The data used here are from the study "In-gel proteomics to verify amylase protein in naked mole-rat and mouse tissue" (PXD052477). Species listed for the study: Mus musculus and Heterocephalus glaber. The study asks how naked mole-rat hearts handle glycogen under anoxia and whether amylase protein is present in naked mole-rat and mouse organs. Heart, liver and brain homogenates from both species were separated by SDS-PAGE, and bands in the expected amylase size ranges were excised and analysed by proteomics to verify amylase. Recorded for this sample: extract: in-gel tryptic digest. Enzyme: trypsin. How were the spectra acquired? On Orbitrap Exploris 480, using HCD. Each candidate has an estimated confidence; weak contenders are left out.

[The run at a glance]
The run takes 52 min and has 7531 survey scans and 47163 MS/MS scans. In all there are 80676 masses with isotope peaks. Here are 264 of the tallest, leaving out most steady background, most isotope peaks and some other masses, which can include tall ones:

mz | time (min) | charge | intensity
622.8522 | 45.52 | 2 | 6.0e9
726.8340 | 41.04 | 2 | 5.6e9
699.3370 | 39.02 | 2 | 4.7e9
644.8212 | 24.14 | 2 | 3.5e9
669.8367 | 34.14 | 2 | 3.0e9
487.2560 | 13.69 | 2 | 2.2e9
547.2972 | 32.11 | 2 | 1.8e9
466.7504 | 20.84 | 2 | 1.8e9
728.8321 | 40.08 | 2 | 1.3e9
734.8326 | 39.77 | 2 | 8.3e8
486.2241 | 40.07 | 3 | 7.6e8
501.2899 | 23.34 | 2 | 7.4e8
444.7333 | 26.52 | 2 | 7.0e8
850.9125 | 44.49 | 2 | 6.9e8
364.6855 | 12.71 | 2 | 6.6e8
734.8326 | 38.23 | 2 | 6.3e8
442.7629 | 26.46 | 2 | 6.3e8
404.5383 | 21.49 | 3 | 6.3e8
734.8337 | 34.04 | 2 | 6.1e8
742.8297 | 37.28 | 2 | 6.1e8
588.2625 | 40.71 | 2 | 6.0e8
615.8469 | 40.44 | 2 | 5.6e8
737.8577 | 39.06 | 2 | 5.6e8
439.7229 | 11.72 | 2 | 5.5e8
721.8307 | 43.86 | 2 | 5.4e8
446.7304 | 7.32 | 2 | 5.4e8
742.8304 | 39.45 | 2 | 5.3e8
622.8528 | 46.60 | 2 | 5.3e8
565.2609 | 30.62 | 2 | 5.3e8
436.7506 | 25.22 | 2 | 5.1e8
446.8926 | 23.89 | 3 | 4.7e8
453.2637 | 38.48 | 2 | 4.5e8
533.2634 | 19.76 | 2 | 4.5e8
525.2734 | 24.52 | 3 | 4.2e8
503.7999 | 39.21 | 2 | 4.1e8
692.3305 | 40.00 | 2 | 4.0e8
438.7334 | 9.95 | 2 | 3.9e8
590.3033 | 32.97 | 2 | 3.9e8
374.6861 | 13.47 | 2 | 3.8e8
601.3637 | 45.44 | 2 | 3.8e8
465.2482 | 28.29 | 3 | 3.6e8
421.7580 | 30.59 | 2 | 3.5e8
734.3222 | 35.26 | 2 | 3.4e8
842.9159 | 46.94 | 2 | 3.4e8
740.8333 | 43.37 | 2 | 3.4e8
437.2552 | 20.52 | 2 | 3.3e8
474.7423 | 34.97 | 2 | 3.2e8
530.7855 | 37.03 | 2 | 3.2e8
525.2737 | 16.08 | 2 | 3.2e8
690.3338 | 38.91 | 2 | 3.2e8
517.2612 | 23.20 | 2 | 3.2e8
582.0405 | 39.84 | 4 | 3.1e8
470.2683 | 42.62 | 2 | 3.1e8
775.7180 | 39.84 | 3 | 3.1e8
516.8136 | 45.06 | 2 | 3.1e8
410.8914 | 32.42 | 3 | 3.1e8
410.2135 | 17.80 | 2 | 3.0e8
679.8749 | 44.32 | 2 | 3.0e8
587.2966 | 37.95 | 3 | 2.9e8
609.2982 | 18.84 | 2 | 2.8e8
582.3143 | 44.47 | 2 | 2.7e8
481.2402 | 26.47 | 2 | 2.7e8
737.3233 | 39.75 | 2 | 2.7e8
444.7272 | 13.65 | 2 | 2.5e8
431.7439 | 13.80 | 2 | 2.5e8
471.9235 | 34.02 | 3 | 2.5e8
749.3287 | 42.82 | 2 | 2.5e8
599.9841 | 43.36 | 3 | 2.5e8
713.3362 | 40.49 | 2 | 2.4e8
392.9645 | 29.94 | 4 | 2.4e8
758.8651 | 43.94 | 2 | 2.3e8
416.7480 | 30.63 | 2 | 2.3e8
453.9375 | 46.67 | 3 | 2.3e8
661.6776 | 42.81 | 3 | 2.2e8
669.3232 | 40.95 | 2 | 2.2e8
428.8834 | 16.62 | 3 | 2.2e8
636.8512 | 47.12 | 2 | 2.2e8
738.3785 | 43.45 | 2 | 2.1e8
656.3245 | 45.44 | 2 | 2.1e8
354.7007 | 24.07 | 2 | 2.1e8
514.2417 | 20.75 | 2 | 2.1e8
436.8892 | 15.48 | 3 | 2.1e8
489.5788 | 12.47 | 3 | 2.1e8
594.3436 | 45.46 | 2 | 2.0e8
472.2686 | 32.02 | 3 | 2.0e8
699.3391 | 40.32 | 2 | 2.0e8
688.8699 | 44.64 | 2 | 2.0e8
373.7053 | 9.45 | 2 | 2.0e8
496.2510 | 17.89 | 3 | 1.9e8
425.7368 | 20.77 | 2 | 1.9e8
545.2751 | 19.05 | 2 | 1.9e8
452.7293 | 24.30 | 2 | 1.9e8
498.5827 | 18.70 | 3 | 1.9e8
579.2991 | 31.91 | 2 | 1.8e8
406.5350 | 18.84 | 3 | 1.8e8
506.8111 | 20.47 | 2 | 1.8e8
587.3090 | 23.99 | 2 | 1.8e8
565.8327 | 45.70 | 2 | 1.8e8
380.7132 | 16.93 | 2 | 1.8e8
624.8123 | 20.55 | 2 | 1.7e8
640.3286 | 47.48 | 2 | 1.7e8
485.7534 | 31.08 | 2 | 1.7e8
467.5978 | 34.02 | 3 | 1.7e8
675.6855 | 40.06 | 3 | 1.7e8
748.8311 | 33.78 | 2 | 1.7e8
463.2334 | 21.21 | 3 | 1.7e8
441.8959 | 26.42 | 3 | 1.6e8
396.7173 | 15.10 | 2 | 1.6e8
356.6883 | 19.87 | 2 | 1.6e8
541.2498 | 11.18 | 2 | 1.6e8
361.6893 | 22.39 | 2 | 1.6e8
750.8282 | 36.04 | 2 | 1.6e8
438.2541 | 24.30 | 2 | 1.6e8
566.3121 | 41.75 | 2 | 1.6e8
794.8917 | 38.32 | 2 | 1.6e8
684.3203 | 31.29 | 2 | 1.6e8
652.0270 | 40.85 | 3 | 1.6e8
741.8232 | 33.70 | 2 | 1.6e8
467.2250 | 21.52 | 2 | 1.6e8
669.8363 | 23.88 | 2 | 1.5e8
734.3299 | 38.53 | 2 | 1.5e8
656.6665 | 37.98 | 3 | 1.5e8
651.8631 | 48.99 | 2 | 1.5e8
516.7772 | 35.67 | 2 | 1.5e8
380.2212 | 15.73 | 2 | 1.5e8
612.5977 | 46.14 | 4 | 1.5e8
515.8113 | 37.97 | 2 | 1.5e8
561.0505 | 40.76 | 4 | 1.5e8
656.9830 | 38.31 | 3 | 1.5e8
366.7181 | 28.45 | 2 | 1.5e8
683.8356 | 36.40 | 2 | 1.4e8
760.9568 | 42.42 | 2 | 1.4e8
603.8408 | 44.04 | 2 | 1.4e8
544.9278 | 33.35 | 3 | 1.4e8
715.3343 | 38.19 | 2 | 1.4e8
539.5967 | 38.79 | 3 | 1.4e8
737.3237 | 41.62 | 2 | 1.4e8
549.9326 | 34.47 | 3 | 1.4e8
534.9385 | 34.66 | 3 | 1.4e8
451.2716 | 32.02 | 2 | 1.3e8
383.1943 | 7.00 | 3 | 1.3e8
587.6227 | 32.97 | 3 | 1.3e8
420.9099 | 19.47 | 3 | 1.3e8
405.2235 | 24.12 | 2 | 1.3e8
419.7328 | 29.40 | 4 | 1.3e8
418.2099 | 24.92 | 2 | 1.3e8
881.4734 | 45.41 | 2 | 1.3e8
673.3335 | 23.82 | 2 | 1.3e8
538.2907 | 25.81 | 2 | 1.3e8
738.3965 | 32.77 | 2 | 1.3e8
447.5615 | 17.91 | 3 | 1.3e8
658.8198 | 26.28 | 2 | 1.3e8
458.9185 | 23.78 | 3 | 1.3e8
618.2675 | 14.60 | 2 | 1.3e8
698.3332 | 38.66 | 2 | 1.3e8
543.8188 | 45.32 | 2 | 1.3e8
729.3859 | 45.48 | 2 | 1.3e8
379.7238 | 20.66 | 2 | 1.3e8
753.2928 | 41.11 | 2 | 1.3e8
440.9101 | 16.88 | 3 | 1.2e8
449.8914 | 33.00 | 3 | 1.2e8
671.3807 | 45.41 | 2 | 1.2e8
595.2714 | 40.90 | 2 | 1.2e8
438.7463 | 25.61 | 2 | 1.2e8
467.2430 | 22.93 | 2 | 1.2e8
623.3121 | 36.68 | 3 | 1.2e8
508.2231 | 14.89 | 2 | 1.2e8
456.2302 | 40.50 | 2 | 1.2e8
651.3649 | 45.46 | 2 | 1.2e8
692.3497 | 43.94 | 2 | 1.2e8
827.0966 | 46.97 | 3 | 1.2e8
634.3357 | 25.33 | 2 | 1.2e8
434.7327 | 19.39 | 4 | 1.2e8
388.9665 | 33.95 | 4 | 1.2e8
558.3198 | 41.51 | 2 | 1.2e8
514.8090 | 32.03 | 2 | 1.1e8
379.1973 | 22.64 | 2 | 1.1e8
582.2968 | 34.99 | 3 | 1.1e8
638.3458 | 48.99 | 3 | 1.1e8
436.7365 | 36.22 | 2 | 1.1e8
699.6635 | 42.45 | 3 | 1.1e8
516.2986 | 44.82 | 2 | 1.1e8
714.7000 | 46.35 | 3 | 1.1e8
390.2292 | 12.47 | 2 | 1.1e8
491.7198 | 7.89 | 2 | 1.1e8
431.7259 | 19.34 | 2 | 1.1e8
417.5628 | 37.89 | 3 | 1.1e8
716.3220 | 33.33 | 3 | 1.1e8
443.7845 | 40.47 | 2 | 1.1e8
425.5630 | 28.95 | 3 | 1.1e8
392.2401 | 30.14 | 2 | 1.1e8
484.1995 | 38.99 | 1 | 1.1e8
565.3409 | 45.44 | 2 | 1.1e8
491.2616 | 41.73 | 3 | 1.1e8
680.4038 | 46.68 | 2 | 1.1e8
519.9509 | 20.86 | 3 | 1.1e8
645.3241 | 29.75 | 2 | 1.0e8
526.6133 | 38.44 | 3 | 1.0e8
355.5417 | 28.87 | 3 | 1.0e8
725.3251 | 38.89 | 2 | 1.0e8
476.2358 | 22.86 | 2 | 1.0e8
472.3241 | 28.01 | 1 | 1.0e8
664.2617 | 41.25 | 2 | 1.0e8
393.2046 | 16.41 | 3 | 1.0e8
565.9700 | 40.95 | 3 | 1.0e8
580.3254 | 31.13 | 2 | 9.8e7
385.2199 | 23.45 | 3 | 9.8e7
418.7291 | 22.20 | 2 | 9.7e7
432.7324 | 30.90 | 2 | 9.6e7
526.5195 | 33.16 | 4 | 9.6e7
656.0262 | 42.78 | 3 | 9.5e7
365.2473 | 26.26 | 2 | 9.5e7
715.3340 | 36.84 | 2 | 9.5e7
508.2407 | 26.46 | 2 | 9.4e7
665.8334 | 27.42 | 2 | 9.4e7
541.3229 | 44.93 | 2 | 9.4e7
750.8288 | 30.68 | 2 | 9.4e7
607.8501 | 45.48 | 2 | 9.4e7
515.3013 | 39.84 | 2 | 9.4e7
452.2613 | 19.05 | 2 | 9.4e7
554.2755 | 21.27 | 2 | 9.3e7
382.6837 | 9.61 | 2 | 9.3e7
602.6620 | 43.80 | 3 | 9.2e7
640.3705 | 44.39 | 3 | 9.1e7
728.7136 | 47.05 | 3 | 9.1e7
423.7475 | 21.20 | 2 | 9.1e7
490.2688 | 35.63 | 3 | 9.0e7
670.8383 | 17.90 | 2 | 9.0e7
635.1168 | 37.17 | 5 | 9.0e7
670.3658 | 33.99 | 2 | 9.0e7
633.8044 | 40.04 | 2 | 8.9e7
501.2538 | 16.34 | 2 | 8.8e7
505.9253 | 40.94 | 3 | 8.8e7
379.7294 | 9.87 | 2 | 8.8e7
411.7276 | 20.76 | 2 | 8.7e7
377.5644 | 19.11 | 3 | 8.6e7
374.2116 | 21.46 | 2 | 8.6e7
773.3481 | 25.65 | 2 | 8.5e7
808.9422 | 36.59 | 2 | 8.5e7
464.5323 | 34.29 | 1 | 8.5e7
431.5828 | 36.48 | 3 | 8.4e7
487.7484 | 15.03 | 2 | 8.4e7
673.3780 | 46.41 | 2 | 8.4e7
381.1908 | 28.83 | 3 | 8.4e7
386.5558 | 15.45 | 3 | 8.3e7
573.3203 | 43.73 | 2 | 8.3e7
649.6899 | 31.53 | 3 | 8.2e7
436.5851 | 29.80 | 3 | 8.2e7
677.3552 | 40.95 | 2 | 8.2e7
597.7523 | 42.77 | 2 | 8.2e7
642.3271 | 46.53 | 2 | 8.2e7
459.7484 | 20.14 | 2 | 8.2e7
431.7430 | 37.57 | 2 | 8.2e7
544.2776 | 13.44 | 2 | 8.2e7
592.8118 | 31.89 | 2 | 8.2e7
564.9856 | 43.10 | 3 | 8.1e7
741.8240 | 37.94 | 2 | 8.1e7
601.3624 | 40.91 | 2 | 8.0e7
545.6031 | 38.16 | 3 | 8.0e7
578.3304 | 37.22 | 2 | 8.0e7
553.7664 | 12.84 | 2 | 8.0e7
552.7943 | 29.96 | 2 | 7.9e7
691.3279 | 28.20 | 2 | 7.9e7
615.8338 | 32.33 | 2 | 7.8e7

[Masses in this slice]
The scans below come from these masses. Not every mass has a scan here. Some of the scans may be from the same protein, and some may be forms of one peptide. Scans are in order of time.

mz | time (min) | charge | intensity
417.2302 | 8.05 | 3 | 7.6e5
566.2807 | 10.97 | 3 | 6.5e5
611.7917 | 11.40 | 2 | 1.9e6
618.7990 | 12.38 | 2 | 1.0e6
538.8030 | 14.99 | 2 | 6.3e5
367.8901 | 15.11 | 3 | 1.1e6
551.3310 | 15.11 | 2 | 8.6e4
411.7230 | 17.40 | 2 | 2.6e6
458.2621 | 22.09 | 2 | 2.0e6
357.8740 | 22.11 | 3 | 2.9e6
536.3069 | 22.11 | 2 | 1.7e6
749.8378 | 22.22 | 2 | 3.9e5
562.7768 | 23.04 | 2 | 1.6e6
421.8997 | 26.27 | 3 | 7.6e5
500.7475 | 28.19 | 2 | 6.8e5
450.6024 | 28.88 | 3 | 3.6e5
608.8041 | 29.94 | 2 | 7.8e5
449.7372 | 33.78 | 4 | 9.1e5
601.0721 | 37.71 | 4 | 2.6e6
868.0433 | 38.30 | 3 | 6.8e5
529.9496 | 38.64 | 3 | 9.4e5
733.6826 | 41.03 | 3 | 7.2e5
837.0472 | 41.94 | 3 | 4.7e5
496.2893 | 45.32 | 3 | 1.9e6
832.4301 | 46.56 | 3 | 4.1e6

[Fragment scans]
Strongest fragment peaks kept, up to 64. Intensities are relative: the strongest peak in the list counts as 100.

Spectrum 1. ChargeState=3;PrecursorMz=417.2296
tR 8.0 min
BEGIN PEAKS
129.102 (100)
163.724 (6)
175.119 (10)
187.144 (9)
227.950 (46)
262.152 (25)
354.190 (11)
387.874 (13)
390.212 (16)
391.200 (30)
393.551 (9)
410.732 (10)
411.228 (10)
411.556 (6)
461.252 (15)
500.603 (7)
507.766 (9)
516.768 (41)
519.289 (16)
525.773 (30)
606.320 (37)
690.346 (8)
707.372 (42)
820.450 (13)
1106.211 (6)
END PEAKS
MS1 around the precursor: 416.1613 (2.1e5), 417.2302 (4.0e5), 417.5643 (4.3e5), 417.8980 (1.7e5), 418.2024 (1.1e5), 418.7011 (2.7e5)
Leading candidate: AKETLTSKESR - firm, 98%
Protein: DnaJ homolog subfamily C member 12 (DNAJC12, G5BGY9, Heterocephalus glaber)
Matched peaks:
175.119 → y1
262.152 → y2
354.190 → y6(2+)
391.200 → y3
393.551 → y10(3+)
410.732 → y7(2+)
411.228 → p-H2O(3+)
411.556 → p-NH3(3+)
461.252 → y8(2+)
516.768 → y9-H2O(2+)
519.289 → y4
525.773 → y9(2+)
606.320 → y5
690.346 → y6-NH3
707.372 → y6
820.450 → y7

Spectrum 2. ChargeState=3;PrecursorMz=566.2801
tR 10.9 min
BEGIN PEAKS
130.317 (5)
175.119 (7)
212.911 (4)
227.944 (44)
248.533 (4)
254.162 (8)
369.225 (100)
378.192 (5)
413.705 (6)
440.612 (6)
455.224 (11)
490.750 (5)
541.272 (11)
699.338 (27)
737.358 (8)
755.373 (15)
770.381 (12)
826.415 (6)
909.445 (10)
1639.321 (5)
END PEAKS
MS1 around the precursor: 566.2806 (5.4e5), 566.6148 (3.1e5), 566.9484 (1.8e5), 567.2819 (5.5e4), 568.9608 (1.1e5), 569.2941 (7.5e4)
Leading candidate: RPKEEDATAGTGDPPR - firm, 99%
Protein: Ubiquitin carboxyl-terminal hydrolase (USP5, G5CAR4, Heterocephalus glaber)
Matched peaks:
175.119 → y1
254.162 → b2
369.225 → y3
378.192 → b6(2+)
413.705 → b7(2+)
455.224 → b8-H2O(2+)
490.750 → b9-H2O(2+)
541.272 → y5
699.338 → y7
737.358 → b6-H2O
755.373 → b6
770.381 → y8
826.415 → b7
909.445 → b8-H2O

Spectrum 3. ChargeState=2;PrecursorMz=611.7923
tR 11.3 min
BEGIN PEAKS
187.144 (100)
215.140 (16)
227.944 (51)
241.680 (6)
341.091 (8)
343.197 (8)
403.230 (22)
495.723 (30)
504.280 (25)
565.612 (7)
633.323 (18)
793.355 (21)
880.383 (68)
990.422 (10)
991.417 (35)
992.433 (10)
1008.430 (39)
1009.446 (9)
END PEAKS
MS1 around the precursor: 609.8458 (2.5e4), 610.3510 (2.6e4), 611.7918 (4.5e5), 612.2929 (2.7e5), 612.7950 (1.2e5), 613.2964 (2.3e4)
Leading candidate: TLQSC(+57.02)ETGQAK - firm, 99%
Protein: O-acetyl-ADP-ribose deacetylase MACROD1 isoform X1 (Macrod1, A0AAX6PIA8, Heterocephalus glaber)
Matched peaks:
187.144 → a2
215.140 → b2
343.197 → b3
403.230 → y4
495.723 → y9-H2O(2+)
504.280 → y5
633.323 → y6
793.355 → y7
880.383 → y8
990.422 → y9-H2O
991.417 → y9-NH3

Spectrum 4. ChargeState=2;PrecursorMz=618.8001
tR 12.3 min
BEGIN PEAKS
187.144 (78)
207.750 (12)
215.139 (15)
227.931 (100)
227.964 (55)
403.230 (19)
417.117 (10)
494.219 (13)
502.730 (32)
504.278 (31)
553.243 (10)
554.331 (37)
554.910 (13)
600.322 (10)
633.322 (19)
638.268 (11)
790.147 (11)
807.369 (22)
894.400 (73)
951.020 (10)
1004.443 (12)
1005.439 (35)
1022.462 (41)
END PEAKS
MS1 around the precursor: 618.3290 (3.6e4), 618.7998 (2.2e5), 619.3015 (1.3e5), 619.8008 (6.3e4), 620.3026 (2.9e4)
Against scan 3, this peptide measures about 14.02 Da heavier. Shared peaks include that scan's b2, y4, y5 and y6. Moved by the same mass: that scan's y7 to 807.369, y8 to 894.400.
Leading candidate: TLQSC(+71.04)ETGQAK - good, 90%
Protein: O-acetyl-ADP-ribose deacetylase MACROD1 isoform X1 (Macrod1, A0AAX6PIA8, Heterocephalus glaber)
Matched peaks:
187.144 → a2
215.139 → b2
403.230 → y4
502.730 → y9-H2O(2+)
504.278 → y5
633.322 → y6
807.369 → y7
894.400 → y8
1004.443 → y9-H2O
1005.439 → y9-NH3
1022.462 → y9

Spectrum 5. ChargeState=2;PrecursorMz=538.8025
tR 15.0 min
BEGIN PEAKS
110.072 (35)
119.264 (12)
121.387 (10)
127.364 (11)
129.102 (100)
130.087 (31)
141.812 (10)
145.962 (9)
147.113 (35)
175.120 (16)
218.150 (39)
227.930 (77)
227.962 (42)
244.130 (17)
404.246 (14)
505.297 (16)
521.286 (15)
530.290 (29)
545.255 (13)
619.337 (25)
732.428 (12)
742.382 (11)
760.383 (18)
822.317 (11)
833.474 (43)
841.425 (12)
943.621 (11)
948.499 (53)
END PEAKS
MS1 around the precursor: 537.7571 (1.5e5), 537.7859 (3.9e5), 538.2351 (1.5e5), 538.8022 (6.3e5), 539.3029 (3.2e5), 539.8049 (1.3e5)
Leading candidate: KDTLNTSVAK - firm, 99%
Protein: Alanine--glyoxylate aminotransferase 2, mitochondrial (AGXT2, A0A0P6JFD3, Heterocephalus glaber)
Matched peaks:
129.102 → y1-H2O
130.087 → y1-NH3
147.113 → y1
218.150 → y2
244.130 → b2
404.246 → y4
505.297 → y5
530.290 → p-NH3(2+)
619.337 → y6
732.428 → y7
742.382 → b7-H2O
760.383 → b7
833.474 → y8
948.499 → y9

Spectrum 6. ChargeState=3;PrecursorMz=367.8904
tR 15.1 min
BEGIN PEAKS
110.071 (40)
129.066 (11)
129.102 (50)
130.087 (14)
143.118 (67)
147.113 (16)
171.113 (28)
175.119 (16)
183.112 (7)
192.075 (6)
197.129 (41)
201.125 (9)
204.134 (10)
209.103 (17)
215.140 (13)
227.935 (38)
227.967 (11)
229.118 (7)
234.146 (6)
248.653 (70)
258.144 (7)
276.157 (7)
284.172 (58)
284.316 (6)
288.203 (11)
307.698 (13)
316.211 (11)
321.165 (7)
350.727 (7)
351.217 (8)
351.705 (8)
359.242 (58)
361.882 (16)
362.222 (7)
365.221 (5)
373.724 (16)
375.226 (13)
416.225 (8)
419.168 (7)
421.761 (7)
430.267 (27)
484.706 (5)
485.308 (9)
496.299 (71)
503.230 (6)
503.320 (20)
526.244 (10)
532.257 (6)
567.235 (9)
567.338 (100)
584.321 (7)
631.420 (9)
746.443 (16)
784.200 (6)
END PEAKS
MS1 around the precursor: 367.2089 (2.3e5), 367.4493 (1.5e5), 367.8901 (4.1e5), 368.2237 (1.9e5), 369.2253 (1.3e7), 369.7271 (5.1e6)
Leading candidate: EILDKKVEK - firm, 99%
Protein: Heat shock protein HSP 90-beta (Hsp90ab1, P11499, Mus musculus)
Matched peaks:
129.102 → y1-H2O
130.087 → y1-NH3
147.113 → y1
215.140 → a2
258.144 → y2-H2O
276.157 → y2
307.698 → y5-NH3(2+)
316.211 → y5(2+)
361.882 → p-H2O(3+)
373.724 → y6(2+)
375.226 → y3
430.267 → y7(2+)
485.308 → y4-H2O
503.320 → y4
631.420 → y5
746.443 → y6

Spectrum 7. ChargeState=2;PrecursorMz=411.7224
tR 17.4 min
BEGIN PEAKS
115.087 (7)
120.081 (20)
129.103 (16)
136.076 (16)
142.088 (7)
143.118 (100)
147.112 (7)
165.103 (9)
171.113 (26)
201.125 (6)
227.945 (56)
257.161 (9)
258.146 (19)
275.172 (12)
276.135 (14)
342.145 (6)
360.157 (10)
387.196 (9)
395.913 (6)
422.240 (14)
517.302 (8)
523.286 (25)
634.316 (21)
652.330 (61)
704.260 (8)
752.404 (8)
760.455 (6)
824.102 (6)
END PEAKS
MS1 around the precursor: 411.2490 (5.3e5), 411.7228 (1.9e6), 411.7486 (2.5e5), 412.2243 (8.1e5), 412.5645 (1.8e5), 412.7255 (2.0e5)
Leading candidate: AVETFQK - firm, 98%
Protein: DnaJ homolog subfamily C member 12 (DNAJC12, G5BGY9, Heterocephalus glaber)
Matched peaks:
120.081 → immonium F
129.103 → y1-H2O
143.118 → a2
147.112 → y1
171.113 → b2
257.161 → y2-H2O
258.146 → y2-NH3
275.172 → y2
276.135 → int(FQ)
422.240 → y3
523.286 → y4
634.316 → y5-H2O
652.330 → y5

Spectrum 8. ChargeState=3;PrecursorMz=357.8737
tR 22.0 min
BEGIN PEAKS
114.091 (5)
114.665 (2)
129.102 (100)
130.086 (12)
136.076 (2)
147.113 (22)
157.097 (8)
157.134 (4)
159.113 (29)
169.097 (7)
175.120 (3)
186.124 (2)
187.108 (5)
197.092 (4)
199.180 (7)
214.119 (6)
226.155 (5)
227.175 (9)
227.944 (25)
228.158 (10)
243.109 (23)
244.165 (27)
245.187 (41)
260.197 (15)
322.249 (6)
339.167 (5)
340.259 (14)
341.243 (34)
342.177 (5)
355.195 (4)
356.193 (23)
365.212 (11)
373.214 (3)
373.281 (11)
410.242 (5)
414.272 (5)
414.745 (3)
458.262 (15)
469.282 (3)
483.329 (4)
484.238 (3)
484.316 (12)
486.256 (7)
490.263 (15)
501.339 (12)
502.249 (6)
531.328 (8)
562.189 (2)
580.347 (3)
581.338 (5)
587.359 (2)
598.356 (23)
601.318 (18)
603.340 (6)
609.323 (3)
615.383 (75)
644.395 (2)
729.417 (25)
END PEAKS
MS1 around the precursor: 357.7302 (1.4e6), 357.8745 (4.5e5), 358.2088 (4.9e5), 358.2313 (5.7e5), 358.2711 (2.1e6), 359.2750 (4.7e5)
Leading candidate: GVSVKVEEPK - firm, 99%
Protein: O-acetyl-ADP-ribose deacetylase MACROD1 isoform X1 (Macrod1, A0AAX6PIA8, Heterocephalus glaber)
Matched peaks:
129.102 → a2
130.086 → y1-NH3
147.113 → y1
157.097 → b2
187.108 → y3(2+)
226.155 → y2-H2O
244.165 → y2
355.195 → y3-H2O
365.212 → y6(2+)
414.272 → int(VSVK)
414.745 → y7(2+)
458.262 → y8(2+)
484.238 → y4-H2O
486.256 → int(KVEE)
502.249 → y4
601.318 → y5
729.417 → y6

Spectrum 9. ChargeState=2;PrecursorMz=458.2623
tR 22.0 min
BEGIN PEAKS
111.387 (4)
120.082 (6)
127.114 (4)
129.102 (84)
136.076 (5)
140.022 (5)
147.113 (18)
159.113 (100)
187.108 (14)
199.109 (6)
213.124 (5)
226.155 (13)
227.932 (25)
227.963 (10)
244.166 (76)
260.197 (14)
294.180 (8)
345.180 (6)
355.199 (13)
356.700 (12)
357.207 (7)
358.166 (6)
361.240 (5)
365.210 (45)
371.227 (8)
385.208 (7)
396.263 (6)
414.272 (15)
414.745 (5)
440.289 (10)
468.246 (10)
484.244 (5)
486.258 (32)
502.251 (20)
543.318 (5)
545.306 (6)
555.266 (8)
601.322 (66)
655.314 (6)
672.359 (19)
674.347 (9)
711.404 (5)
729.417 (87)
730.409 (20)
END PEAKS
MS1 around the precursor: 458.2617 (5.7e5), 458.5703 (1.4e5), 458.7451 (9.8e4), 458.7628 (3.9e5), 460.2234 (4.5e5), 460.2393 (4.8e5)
Compared with scan 8, the neutral mass is about 156.09 Da lighter. The two peak together, so the shorter may have broken off the longer in the ion source. Recurring here: scan 8's y1, y2, y4, y5, y6, y6(2+) and y7(2+).
Leading candidate: SVKVEEPK - firm, 99%
Protein: O-acetyl-ADP-ribose deacetylase MACROD1 isoform X1 (Macrod1, A0AAX6PIA8, Heterocephalus glaber)
Matched peaks:
129.102 → y1-H2O
147.113 → y1
159.113 → a2
187.108 → b2
226.155 → y2-H2O
244.166 → y2
355.199 → y3-H2O
356.700 → y6-NH3(2+)
365.210 → y6(2+)
385.208 → b7(2+)
396.263 → b4-H2O
414.272 → b4
414.745 → y7(2+)
484.244 → y4-H2O
486.258 → int(KVEE)
502.251 → y4
543.318 → b5
601.322 → y5
672.359 → b6
711.404 → y6-H2O
729.417 → y6

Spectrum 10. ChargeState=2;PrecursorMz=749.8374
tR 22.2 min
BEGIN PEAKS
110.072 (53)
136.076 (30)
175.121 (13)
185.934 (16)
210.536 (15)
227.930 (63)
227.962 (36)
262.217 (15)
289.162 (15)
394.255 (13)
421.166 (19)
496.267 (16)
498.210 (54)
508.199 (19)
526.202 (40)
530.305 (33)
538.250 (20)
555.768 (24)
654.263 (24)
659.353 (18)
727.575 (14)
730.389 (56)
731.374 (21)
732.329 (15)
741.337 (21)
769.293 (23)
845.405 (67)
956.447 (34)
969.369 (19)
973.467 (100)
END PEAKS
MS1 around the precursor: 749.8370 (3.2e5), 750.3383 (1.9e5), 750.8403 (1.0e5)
Leading candidate: (-17.03)-QNYHQDAEAAVNR - firm, 99%
Protein: Ferritin (Fth1, A0A0A7HRF9, Heterocephalus glaber)
Matched peaks:
110.072 → immonium H
136.076 → immonium Y
175.121 → y1
289.162 → y2
498.210 → a4
508.199 → b4-H2O
526.202 → b4
530.305 → y5
555.768 → y10(2+)
654.263 → b5
659.353 → y6
730.389 → y7
741.337 → p-NH3(2+)
769.293 → b6
845.405 → y8
956.447 → y9-NH3
969.369 → b8
973.467 → y9

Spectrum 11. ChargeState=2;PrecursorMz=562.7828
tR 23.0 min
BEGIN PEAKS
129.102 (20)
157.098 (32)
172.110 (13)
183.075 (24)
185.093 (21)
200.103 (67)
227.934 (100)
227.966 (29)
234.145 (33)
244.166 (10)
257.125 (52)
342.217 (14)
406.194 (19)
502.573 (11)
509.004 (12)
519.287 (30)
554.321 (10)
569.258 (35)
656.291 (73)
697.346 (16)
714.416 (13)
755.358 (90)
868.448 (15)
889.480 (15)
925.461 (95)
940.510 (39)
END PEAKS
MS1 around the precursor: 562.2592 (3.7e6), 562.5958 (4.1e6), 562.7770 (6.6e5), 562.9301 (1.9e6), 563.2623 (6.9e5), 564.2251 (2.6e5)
Leading candidate: AQGIVSYGDSK - firm, 99%
Protein: Cathepsin G (LOC101712232, G5BRP3, Heterocephalus glaber)
Matched peaks:
129.102 → y1-H2O
172.110 → a2
183.075 → b2-NH3
200.103 → b2
234.145 → y2
257.125 → b3
406.194 → y4
569.258 → y5
656.291 → y6
755.358 → y7
868.448 → y8
925.461 → y9

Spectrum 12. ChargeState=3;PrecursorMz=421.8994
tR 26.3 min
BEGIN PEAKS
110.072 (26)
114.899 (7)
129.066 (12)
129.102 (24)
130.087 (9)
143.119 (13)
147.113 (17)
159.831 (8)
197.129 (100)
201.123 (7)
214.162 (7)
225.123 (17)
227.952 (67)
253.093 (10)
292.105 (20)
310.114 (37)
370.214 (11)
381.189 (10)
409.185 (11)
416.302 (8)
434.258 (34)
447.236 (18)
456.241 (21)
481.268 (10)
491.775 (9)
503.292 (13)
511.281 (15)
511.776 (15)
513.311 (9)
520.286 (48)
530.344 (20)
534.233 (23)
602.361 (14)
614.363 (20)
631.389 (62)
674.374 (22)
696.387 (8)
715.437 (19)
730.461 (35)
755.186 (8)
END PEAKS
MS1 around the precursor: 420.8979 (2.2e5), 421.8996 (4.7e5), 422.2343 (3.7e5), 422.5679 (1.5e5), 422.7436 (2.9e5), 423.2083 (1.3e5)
Leading candidate: (-17.03)-QLGDHVTNLRK - firm, 99%
Protein: Ferritin (Fth1, A0A0A7HRF9, Heterocephalus glaber)
Matched peaks:
110.072 → immonium H
129.102 → y1-H2O
130.087 → y1-NH3
147.113 → y1
197.129 → a2
201.123 → int(VT)
225.123 → b2
253.093 → int(DH)
310.114 → int(GDH)
409.185 → int(GDHV)
416.302 → y3
434.258 → y7(2+)
491.775 → y8(2+)
511.281 → y9-H2O(2+)
511.776 → y9-NH3(2+)
513.311 → y4-NH3
520.286 → y9(2+)
530.344 → y4
534.233 → b5
614.363 → y5-NH3
631.389 → y5
730.461 → y6

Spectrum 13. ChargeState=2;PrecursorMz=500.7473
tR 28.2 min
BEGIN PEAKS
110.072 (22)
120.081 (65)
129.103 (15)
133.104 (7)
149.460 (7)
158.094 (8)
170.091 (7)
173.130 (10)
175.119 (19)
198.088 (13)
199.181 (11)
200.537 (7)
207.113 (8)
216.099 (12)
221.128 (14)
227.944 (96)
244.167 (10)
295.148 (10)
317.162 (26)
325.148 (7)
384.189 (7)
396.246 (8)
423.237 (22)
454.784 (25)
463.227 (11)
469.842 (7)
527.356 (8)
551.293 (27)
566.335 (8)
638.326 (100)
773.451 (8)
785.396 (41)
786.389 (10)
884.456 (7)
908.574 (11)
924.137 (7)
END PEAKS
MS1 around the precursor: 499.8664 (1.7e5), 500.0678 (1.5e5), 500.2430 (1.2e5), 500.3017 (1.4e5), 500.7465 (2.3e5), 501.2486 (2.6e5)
Leading candidate: GGTFSQTFR - firm, 99%
Protein: Alanine--glyoxylate aminotransferase 2, mitochondrial (AGXT2, A0A0P6JFD3, Heterocephalus glaber)
Matched peaks:
120.081 → immonium F
158.094 → y1-NH3
175.119 → y1
198.088 → b3-H2O
216.099 → b3
423.237 → y3
463.227 → y8-H2O(2+)
551.293 → y4
638.326 → y5
785.396 → y6

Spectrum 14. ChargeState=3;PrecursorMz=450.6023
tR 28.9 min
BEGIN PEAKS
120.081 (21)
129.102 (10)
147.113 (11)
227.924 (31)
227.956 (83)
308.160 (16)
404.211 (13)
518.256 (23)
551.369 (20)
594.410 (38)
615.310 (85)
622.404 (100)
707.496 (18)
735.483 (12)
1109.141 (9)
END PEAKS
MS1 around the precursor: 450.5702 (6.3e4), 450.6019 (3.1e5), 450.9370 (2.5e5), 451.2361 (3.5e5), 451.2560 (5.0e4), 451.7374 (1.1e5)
Leading candidate: VVRPVALPNAGEK - firm, 99%
Protein: Cathepsin G (LOC101712232, G5BRP3, Heterocephalus glaber)
Matched peaks:
129.102 → y1-H2O
147.113 → y1
308.160 → y6(2+)
404.211 → y4
518.256 → y5
551.369 → b5
594.410 → a6
615.310 → y6
622.404 → b6
707.496 → a7
735.483 → b7

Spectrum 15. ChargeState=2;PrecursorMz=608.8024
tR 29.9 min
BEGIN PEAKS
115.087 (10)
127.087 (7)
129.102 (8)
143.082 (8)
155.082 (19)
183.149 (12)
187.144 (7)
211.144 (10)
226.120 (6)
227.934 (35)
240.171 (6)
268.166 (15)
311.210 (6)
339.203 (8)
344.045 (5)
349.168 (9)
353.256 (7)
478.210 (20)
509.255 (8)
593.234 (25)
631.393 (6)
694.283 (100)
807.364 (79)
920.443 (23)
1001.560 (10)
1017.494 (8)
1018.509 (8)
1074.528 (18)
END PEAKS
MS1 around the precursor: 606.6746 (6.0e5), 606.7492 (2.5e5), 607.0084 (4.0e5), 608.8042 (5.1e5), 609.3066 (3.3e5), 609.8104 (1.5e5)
Leading candidate: AAGPLLTDE(+14.02)C(+57.02)R - tentative, 50%; alternatively AAGPLLTDEC(+57.02)R(+14.02) - tentative, 40%
Protein: O-acetyl-ADP-ribose deacetylase MACROD1 isoform X1 (Macrod1, A0AAX6PIA8, Heterocephalus glaber)
Matched peaks for the first candidate:
115.087 → a2
127.087 → int(GP-CO)
143.082 → b2
155.082 → int(GP)
183.149 → int(PL-CO)
211.144 → int(PL)
226.120 → int(AGP)
268.166 → int(GPL)
339.203 → int(AGPL)
478.210 → y3
509.255 → y8(2+)
593.234 → y4
694.283 → y5
807.364 → y6
920.443 → y7
1017.494 → y8
1074.528 → y9

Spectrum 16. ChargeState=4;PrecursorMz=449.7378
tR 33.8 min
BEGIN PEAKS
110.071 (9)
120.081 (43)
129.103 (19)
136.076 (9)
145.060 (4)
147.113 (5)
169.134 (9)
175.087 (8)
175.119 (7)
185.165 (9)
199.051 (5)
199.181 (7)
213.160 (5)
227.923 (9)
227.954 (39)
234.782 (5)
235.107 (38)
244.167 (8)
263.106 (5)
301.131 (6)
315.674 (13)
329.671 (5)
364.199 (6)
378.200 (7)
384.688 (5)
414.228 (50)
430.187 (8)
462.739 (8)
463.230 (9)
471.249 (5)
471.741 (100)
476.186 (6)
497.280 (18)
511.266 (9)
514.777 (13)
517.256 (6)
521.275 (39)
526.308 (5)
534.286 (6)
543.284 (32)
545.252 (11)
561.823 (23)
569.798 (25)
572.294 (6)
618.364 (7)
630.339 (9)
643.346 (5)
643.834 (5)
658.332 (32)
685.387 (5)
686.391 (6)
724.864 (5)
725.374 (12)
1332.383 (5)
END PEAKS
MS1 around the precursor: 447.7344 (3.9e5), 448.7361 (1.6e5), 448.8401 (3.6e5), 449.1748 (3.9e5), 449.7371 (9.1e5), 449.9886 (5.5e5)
Leading candidate: LPHYFPVDSSRPAGPR - firm, 99%
Protein: O-acetyl-ADP-ribose deacetylase MACROD1 isoform X1 (Macrod1, A0AAX6PIA8, Heterocephalus glaber)
Matched peaks:
110.071 → immonium H
120.081 → immonium F
136.076 → immonium Y
175.119 → y1
301.131 → int(HY)
329.671 → b5(2+)
378.200 → b6(2+)
414.228 → y8(2+)
462.739 → y9-H2O(2+)
463.230 → y9-NH3(2+)
471.741 → y9(2+)
497.280 → y5
511.266 → b4
521.275 → y10(2+)
545.252 → int(PHYF)
569.798 → y11(2+)
630.339 → a5
643.346 → y12(2+)
658.332 → b5
724.864 → y13(2+)
725.374 → b13-H2O(2+)

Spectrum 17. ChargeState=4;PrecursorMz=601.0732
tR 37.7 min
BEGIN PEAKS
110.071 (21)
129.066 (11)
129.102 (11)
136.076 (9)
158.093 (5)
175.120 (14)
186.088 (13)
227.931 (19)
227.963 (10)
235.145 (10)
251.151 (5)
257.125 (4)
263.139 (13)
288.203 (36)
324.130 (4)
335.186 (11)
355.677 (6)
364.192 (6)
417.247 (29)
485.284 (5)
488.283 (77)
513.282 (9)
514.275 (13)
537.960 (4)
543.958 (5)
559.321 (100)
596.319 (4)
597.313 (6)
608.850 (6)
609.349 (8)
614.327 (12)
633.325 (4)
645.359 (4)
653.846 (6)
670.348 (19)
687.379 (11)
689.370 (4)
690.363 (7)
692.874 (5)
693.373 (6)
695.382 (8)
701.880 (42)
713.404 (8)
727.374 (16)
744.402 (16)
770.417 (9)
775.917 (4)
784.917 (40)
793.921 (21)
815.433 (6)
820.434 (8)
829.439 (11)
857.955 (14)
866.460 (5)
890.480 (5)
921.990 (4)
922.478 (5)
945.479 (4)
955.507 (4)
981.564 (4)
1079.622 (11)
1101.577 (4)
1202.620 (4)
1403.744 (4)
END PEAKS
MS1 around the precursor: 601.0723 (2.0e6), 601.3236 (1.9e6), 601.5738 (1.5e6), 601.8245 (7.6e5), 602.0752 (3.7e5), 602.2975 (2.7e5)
Leading candidate: YVIHTVGPIVHGEPSAGQAAELR - firm, 99%
Protein: O-acetyl-ADP-ribose deacetylase MACROD1 isoform X1 (Macrod1, A0AAX6PIA8, Heterocephalus glaber)
Matched peaks:
110.071 → immonium H
129.066 → int(AG)
136.076 → immonium Y
158.093 → y1-NH3
175.120 → y1
186.088 → int(GQ)
235.145 → a2
251.151 → int(IH)
257.125 → int(AGQ)
263.139 → b2
288.203 → y2
324.130 → int(HGE)
335.186 → y6-H2O(2+)
364.192 → y7-NH3(2+)
417.247 → y3
485.284 → a4
488.283 → y4
513.282 → b4
559.321 → y5
596.319 → b5-H2O
608.850 → b11(2+)
609.349 → b11(2+) M+1
614.327 → b5
670.348 → y6-NH3
687.379 → y6
692.874 → b13-H2O(2+)
693.373 → b13-H2O(2+) M+1
695.382 → b6-H2O
701.880 → b13(2+)
713.404 → b6
727.374 → y7-NH3
744.402 → y7
770.417 → b7
784.917 → b15-H2O(2+)
793.921 → b15(2+)
815.433 → y8
820.434 → b16-H2O(2+)
829.439 → b16(2+)
857.955 → b17(2+)
1079.622 → b10

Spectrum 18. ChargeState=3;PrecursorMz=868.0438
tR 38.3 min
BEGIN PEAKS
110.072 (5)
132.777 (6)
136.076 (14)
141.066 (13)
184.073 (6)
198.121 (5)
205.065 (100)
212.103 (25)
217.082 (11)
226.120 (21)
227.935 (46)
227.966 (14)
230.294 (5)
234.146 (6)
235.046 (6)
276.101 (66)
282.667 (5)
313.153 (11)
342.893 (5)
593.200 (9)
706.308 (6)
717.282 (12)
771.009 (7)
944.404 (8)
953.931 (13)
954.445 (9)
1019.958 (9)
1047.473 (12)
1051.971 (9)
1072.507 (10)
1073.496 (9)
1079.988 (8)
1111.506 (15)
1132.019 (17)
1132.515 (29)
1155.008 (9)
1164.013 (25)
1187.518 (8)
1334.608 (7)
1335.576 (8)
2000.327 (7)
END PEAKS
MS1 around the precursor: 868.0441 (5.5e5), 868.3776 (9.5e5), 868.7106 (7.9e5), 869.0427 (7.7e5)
Leading candidate: M(+15.99)GAPQSGM(+15.99)AEYLFDKHTLGDGEES - good, 90%
Protein: Ferritin (Fth1, A0A0A7HRF9, Heterocephalus glaber)
Matched peaks:
110.072 → immonium H
136.076 → immonium Y
141.066 → b2-CH4SO
205.065 → b2
212.103 → b3-CH4SO
217.082 → y2-H2O
226.120 → int(PQ)
276.101 → b3
313.153 → int(PQS)
593.200 → y6
944.404 → y9
1072.507 → y10
1132.019 → y21-CH4SO(2+)
1132.515 → y21-CH4SO(2+) M+1
1155.008 → y21-H2O(2+)
1164.013 → y21(2+)
1187.518 → y11
1334.608 → y12

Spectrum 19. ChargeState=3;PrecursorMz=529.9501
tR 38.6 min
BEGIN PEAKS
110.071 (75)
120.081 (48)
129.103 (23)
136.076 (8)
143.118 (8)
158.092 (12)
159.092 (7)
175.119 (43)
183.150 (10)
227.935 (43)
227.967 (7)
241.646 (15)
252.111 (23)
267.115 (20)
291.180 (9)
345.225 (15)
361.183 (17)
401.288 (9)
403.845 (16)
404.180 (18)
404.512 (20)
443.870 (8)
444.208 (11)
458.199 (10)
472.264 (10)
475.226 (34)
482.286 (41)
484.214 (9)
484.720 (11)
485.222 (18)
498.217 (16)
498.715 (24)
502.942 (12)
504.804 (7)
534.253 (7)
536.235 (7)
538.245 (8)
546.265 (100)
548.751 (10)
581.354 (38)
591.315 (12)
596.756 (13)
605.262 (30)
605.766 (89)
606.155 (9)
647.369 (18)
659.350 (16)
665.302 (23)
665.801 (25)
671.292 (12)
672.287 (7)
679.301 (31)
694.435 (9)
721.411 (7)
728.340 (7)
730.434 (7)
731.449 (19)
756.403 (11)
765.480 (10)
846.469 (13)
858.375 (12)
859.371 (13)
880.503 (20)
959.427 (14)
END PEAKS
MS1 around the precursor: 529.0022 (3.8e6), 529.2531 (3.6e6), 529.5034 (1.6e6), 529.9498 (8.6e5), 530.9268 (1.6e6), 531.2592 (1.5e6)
Leading candidate: M(+15.99)FGIDKDAIVHAVR - firm, 99%
Protein: Transketolase (TKT, A0A0P6K577, Heterocephalus glaber)
Matched peaks:
110.071 → immonium H
120.081 → immonium F
158.092 → y1-NH3
175.119 → y1
241.646 → y4(2+)
267.115 → a2
291.180 → y5(2+)
345.225 → y3
482.286 → y4
504.804 → y9(2+)
581.354 → y5
647.369 → y12(2+)
694.435 → y6
765.480 → y7
880.503 → y8

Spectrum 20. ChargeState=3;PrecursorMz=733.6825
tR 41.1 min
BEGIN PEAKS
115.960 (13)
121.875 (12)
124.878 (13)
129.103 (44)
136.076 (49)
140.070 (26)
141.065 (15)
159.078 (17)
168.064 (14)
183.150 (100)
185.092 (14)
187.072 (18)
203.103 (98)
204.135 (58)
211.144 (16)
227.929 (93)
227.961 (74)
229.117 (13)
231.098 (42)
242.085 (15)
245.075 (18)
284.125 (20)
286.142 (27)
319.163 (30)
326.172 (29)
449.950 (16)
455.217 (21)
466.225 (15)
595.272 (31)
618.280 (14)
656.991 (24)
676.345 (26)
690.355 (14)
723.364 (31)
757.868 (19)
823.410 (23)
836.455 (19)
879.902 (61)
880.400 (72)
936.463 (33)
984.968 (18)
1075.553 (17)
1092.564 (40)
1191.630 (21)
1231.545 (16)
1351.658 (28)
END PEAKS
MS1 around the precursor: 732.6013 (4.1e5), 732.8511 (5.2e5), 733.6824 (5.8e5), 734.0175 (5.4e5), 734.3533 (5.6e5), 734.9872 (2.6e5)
Leading candidate: TEPIDEYC(+57.02)VQQLKEFDGK - firm, 99%
Protein: Heat shock protein HSP 90-beta (Hsp90ab1, P11499, Mus musculus)
Matched peaks:
129.103 → y1-H2O
136.076 → immonium Y
183.150 → int(PI-CO)
203.103 → a2
204.135 → y2
211.144 → int(PI)
229.117 → int(ID)
231.098 → b2
245.075 → int(DE)
319.163 → y3
326.172 → int(PID)
455.217 → int(EPID)
466.225 → y4
595.272 → y5
618.280 → int(PIDEY)
676.345 → y11(2+)
723.364 → y6
757.868 → y12(2+)
836.455 → y7
879.902 → y14(2+)
880.400 → y14(2+) M+1
936.463 → y15(2+)
984.968 → y16(2+)
1075.553 → y9-NH3
1092.564 → y9
1191.630 → y10
1351.658 → y11

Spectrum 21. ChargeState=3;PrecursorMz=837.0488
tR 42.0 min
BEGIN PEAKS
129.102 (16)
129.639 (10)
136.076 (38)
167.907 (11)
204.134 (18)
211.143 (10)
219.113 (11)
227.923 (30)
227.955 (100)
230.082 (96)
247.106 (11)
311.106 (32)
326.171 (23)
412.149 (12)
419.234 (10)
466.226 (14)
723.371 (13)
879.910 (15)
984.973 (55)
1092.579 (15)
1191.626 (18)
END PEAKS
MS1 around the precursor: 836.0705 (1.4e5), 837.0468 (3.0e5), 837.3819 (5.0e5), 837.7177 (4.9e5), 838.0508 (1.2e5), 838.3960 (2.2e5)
Compared with scan 20, the neutral mass is about 310.10 Da heavier. Recurring here: that scan's y2, y4, y6, y9, y10, y14(2+) and y16(2+).
Leading candidate: YM(+15.99)TEPIDEYC(+57.02)VQQLKEFDGK - good, 90%
Protein: Heat shock protein HSP 90-beta (Hsp90ab1, P11499, Mus musculus)
Matched peaks:
129.102 → y1-H2O
136.076 → immonium Y
204.134 → y2
211.143 → int(PI)
247.106 → b2-CH4SO
311.106 → b2
326.171 → int(PID)
412.149 → b3
466.226 → y4
723.371 → y6
879.910 → y14(2+)
984.973 → y16(2+)
1092.579 → y9
1191.626 → y10

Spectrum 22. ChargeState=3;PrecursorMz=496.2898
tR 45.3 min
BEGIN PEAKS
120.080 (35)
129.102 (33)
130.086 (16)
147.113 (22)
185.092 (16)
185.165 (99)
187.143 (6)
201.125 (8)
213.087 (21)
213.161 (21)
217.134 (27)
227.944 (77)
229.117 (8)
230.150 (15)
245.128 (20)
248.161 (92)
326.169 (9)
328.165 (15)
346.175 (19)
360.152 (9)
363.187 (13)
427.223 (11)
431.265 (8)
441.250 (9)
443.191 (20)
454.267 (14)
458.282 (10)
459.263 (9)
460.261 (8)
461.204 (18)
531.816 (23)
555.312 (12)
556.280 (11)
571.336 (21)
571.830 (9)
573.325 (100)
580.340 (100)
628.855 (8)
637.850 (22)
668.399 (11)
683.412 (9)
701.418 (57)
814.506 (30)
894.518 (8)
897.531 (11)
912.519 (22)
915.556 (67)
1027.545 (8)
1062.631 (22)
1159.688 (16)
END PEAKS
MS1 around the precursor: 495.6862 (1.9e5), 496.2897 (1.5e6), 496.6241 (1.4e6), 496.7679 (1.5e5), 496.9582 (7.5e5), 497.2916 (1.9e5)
Leading candidate: VLDPFTIKPLDTK - firm, 99%
Protein: Transketolase (TKT, A0A0P6K577, Heterocephalus glaber)
Matched peaks:
120.080 → immonium F
129.102 → y1-H2O
130.086 → y1-NH3
147.113 → y1
185.092 → int(DP-CO)
185.165 → a2
201.125 → int(LD-CO)
213.087 → int(DP)
213.161 → b2
217.134 → int(PF-CO)
229.117 → int(LD)
230.150 → y2-H2O
245.128 → int(PF)
248.161 → y2
326.169 → int(LDP)
328.165 → int(PFT-H2O)
346.175 → int(PFT)
363.187 → y3
427.223 → int(PLDT)
454.267 → int(KPLD)
458.282 → y8(2+)
459.263 → int(PFTI)
461.204 → int(DPFT)
531.816 → y9(2+)
555.312 → y5-H2O
571.336 → y10-H2O(2+)
571.830 → y10-NH3(2+)
573.325 → y5
580.340 → y10(2+)
628.855 → y11-H2O(2+)
637.850 → y11(2+)
683.412 → y6-H2O
701.418 → y6
814.506 → y7
897.531 → y8-H2O
915.556 → y8
1062.631 → y9
1159.688 → y10

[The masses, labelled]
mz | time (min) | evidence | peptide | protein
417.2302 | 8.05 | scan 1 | AKETLTSKESR | DNAJC12
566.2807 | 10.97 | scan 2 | RPKEEDATAGTGDPPR | USP5
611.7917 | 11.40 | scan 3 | TLQSC(+57.02)ETGQAK | Macrod1
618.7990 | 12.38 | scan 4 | TLQSC(+71.04)ETGQAK | Macrod1
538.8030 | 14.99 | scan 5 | KDTLNTSVAK | AGXT2
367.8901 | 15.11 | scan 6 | EILDKKVEK | Hsp90ab1
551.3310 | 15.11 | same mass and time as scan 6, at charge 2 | EILDKKVEK | Hsp90ab1
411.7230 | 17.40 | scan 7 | AVETFQK | DNAJC12
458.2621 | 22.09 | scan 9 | SVKVEEPK | Macrod1
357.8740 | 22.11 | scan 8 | GVSVKVEEPK | Macrod1
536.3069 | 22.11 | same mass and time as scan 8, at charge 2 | GVSVKVEEPK | Macrod1
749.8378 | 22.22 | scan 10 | (-17.03)-QNYHQDAEAAVNR | Fth1
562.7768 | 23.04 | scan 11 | AQGIVSYGDSK | Cathepsin G (G5BRP3)
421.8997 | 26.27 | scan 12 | (-17.03)-QLGDHVTNLRK | Fth1
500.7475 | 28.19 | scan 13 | GGTFSQTFR | AGXT2
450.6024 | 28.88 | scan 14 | VVRPVALPNAGEK | Cathepsin G (G5BRP3)
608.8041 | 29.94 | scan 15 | AAGPLLTDE(+14.02)C(+57.02)R (site uncertain) | Macrod1
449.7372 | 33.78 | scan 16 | LPHYFPVDSSRPAGPR | Macrod1
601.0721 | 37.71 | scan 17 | YVIHTVGPIVHGEPSAGQAAELR | Macrod1
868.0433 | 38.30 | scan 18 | M(+15.99)GAPQSGM(+15.99)AEYLFDKHTLGDGEES | Fth1
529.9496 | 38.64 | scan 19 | M(+15.99)FGIDKDAIVHAVR | TKT
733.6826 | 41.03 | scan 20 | TEPIDEYC(+57.02)VQQLKEFDGK | Hsp90ab1
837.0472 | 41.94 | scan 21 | YM(+15.99)TEPIDEYC(+57.02)VQQLKEFDGK | Hsp90ab1
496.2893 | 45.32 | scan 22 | VLDPFTIKPLDTK | TKT
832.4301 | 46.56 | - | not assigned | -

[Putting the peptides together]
- Scans 1 and 7: 2 peptides of DnaJ homolog subfamily C member 12 (DNAJC12, G5BGY9, Heterocephalus glaber). These scans cover residues 52-58 and 62-72 of its 198 residues.
- Scans 3, 4, 8, 9, 15, 16 and 17: 6 peptides of O-acetyl-ADP-ribose deacetylase MACROD1 isoform X1 (Macrod1, A0AAX6PIA8, Heterocephalus glaber). These scans cover residues 134-143, 190-211, 222-244 and 318-333 of its 336 residues.
- Scans 5 and 13: 2 peptides of Alanine--glyoxylate aminotransferase 2, mitochondrial (AGXT2, A0A0P6JFD3, Heterocephalus glaber). These scans cover residues 269-278 and 473-481 of its 513 residues.
- Scans 6, 20 and 21: 3 peptides of Heat shock protein HSP 90-beta (Hsp90ab1, P11499, Mus musculus). These scans cover residues 512-531 and 569-577 of its 724 residues.
- Scans 10, 12 and 18: 3 peptides of Ferritin (Fth1, A0A0A7HRF9, Heterocephalus glaber). These scans cover residues 11-23 and 148-182 of its 182 residues.
- Scans 11 and 14: 2 peptides of Cathepsin G (LOC101712232, G5BRP3, Heterocephalus glaber). These scans cover residues 123-135 and 211-221 of its 246 residues.
- Scans 19 and 22: 2 peptides of Transketolase (TKT, A0A0P6K577, Heterocephalus glaber). These scans cover residues 531-543 and 604-617 of its 623 residues.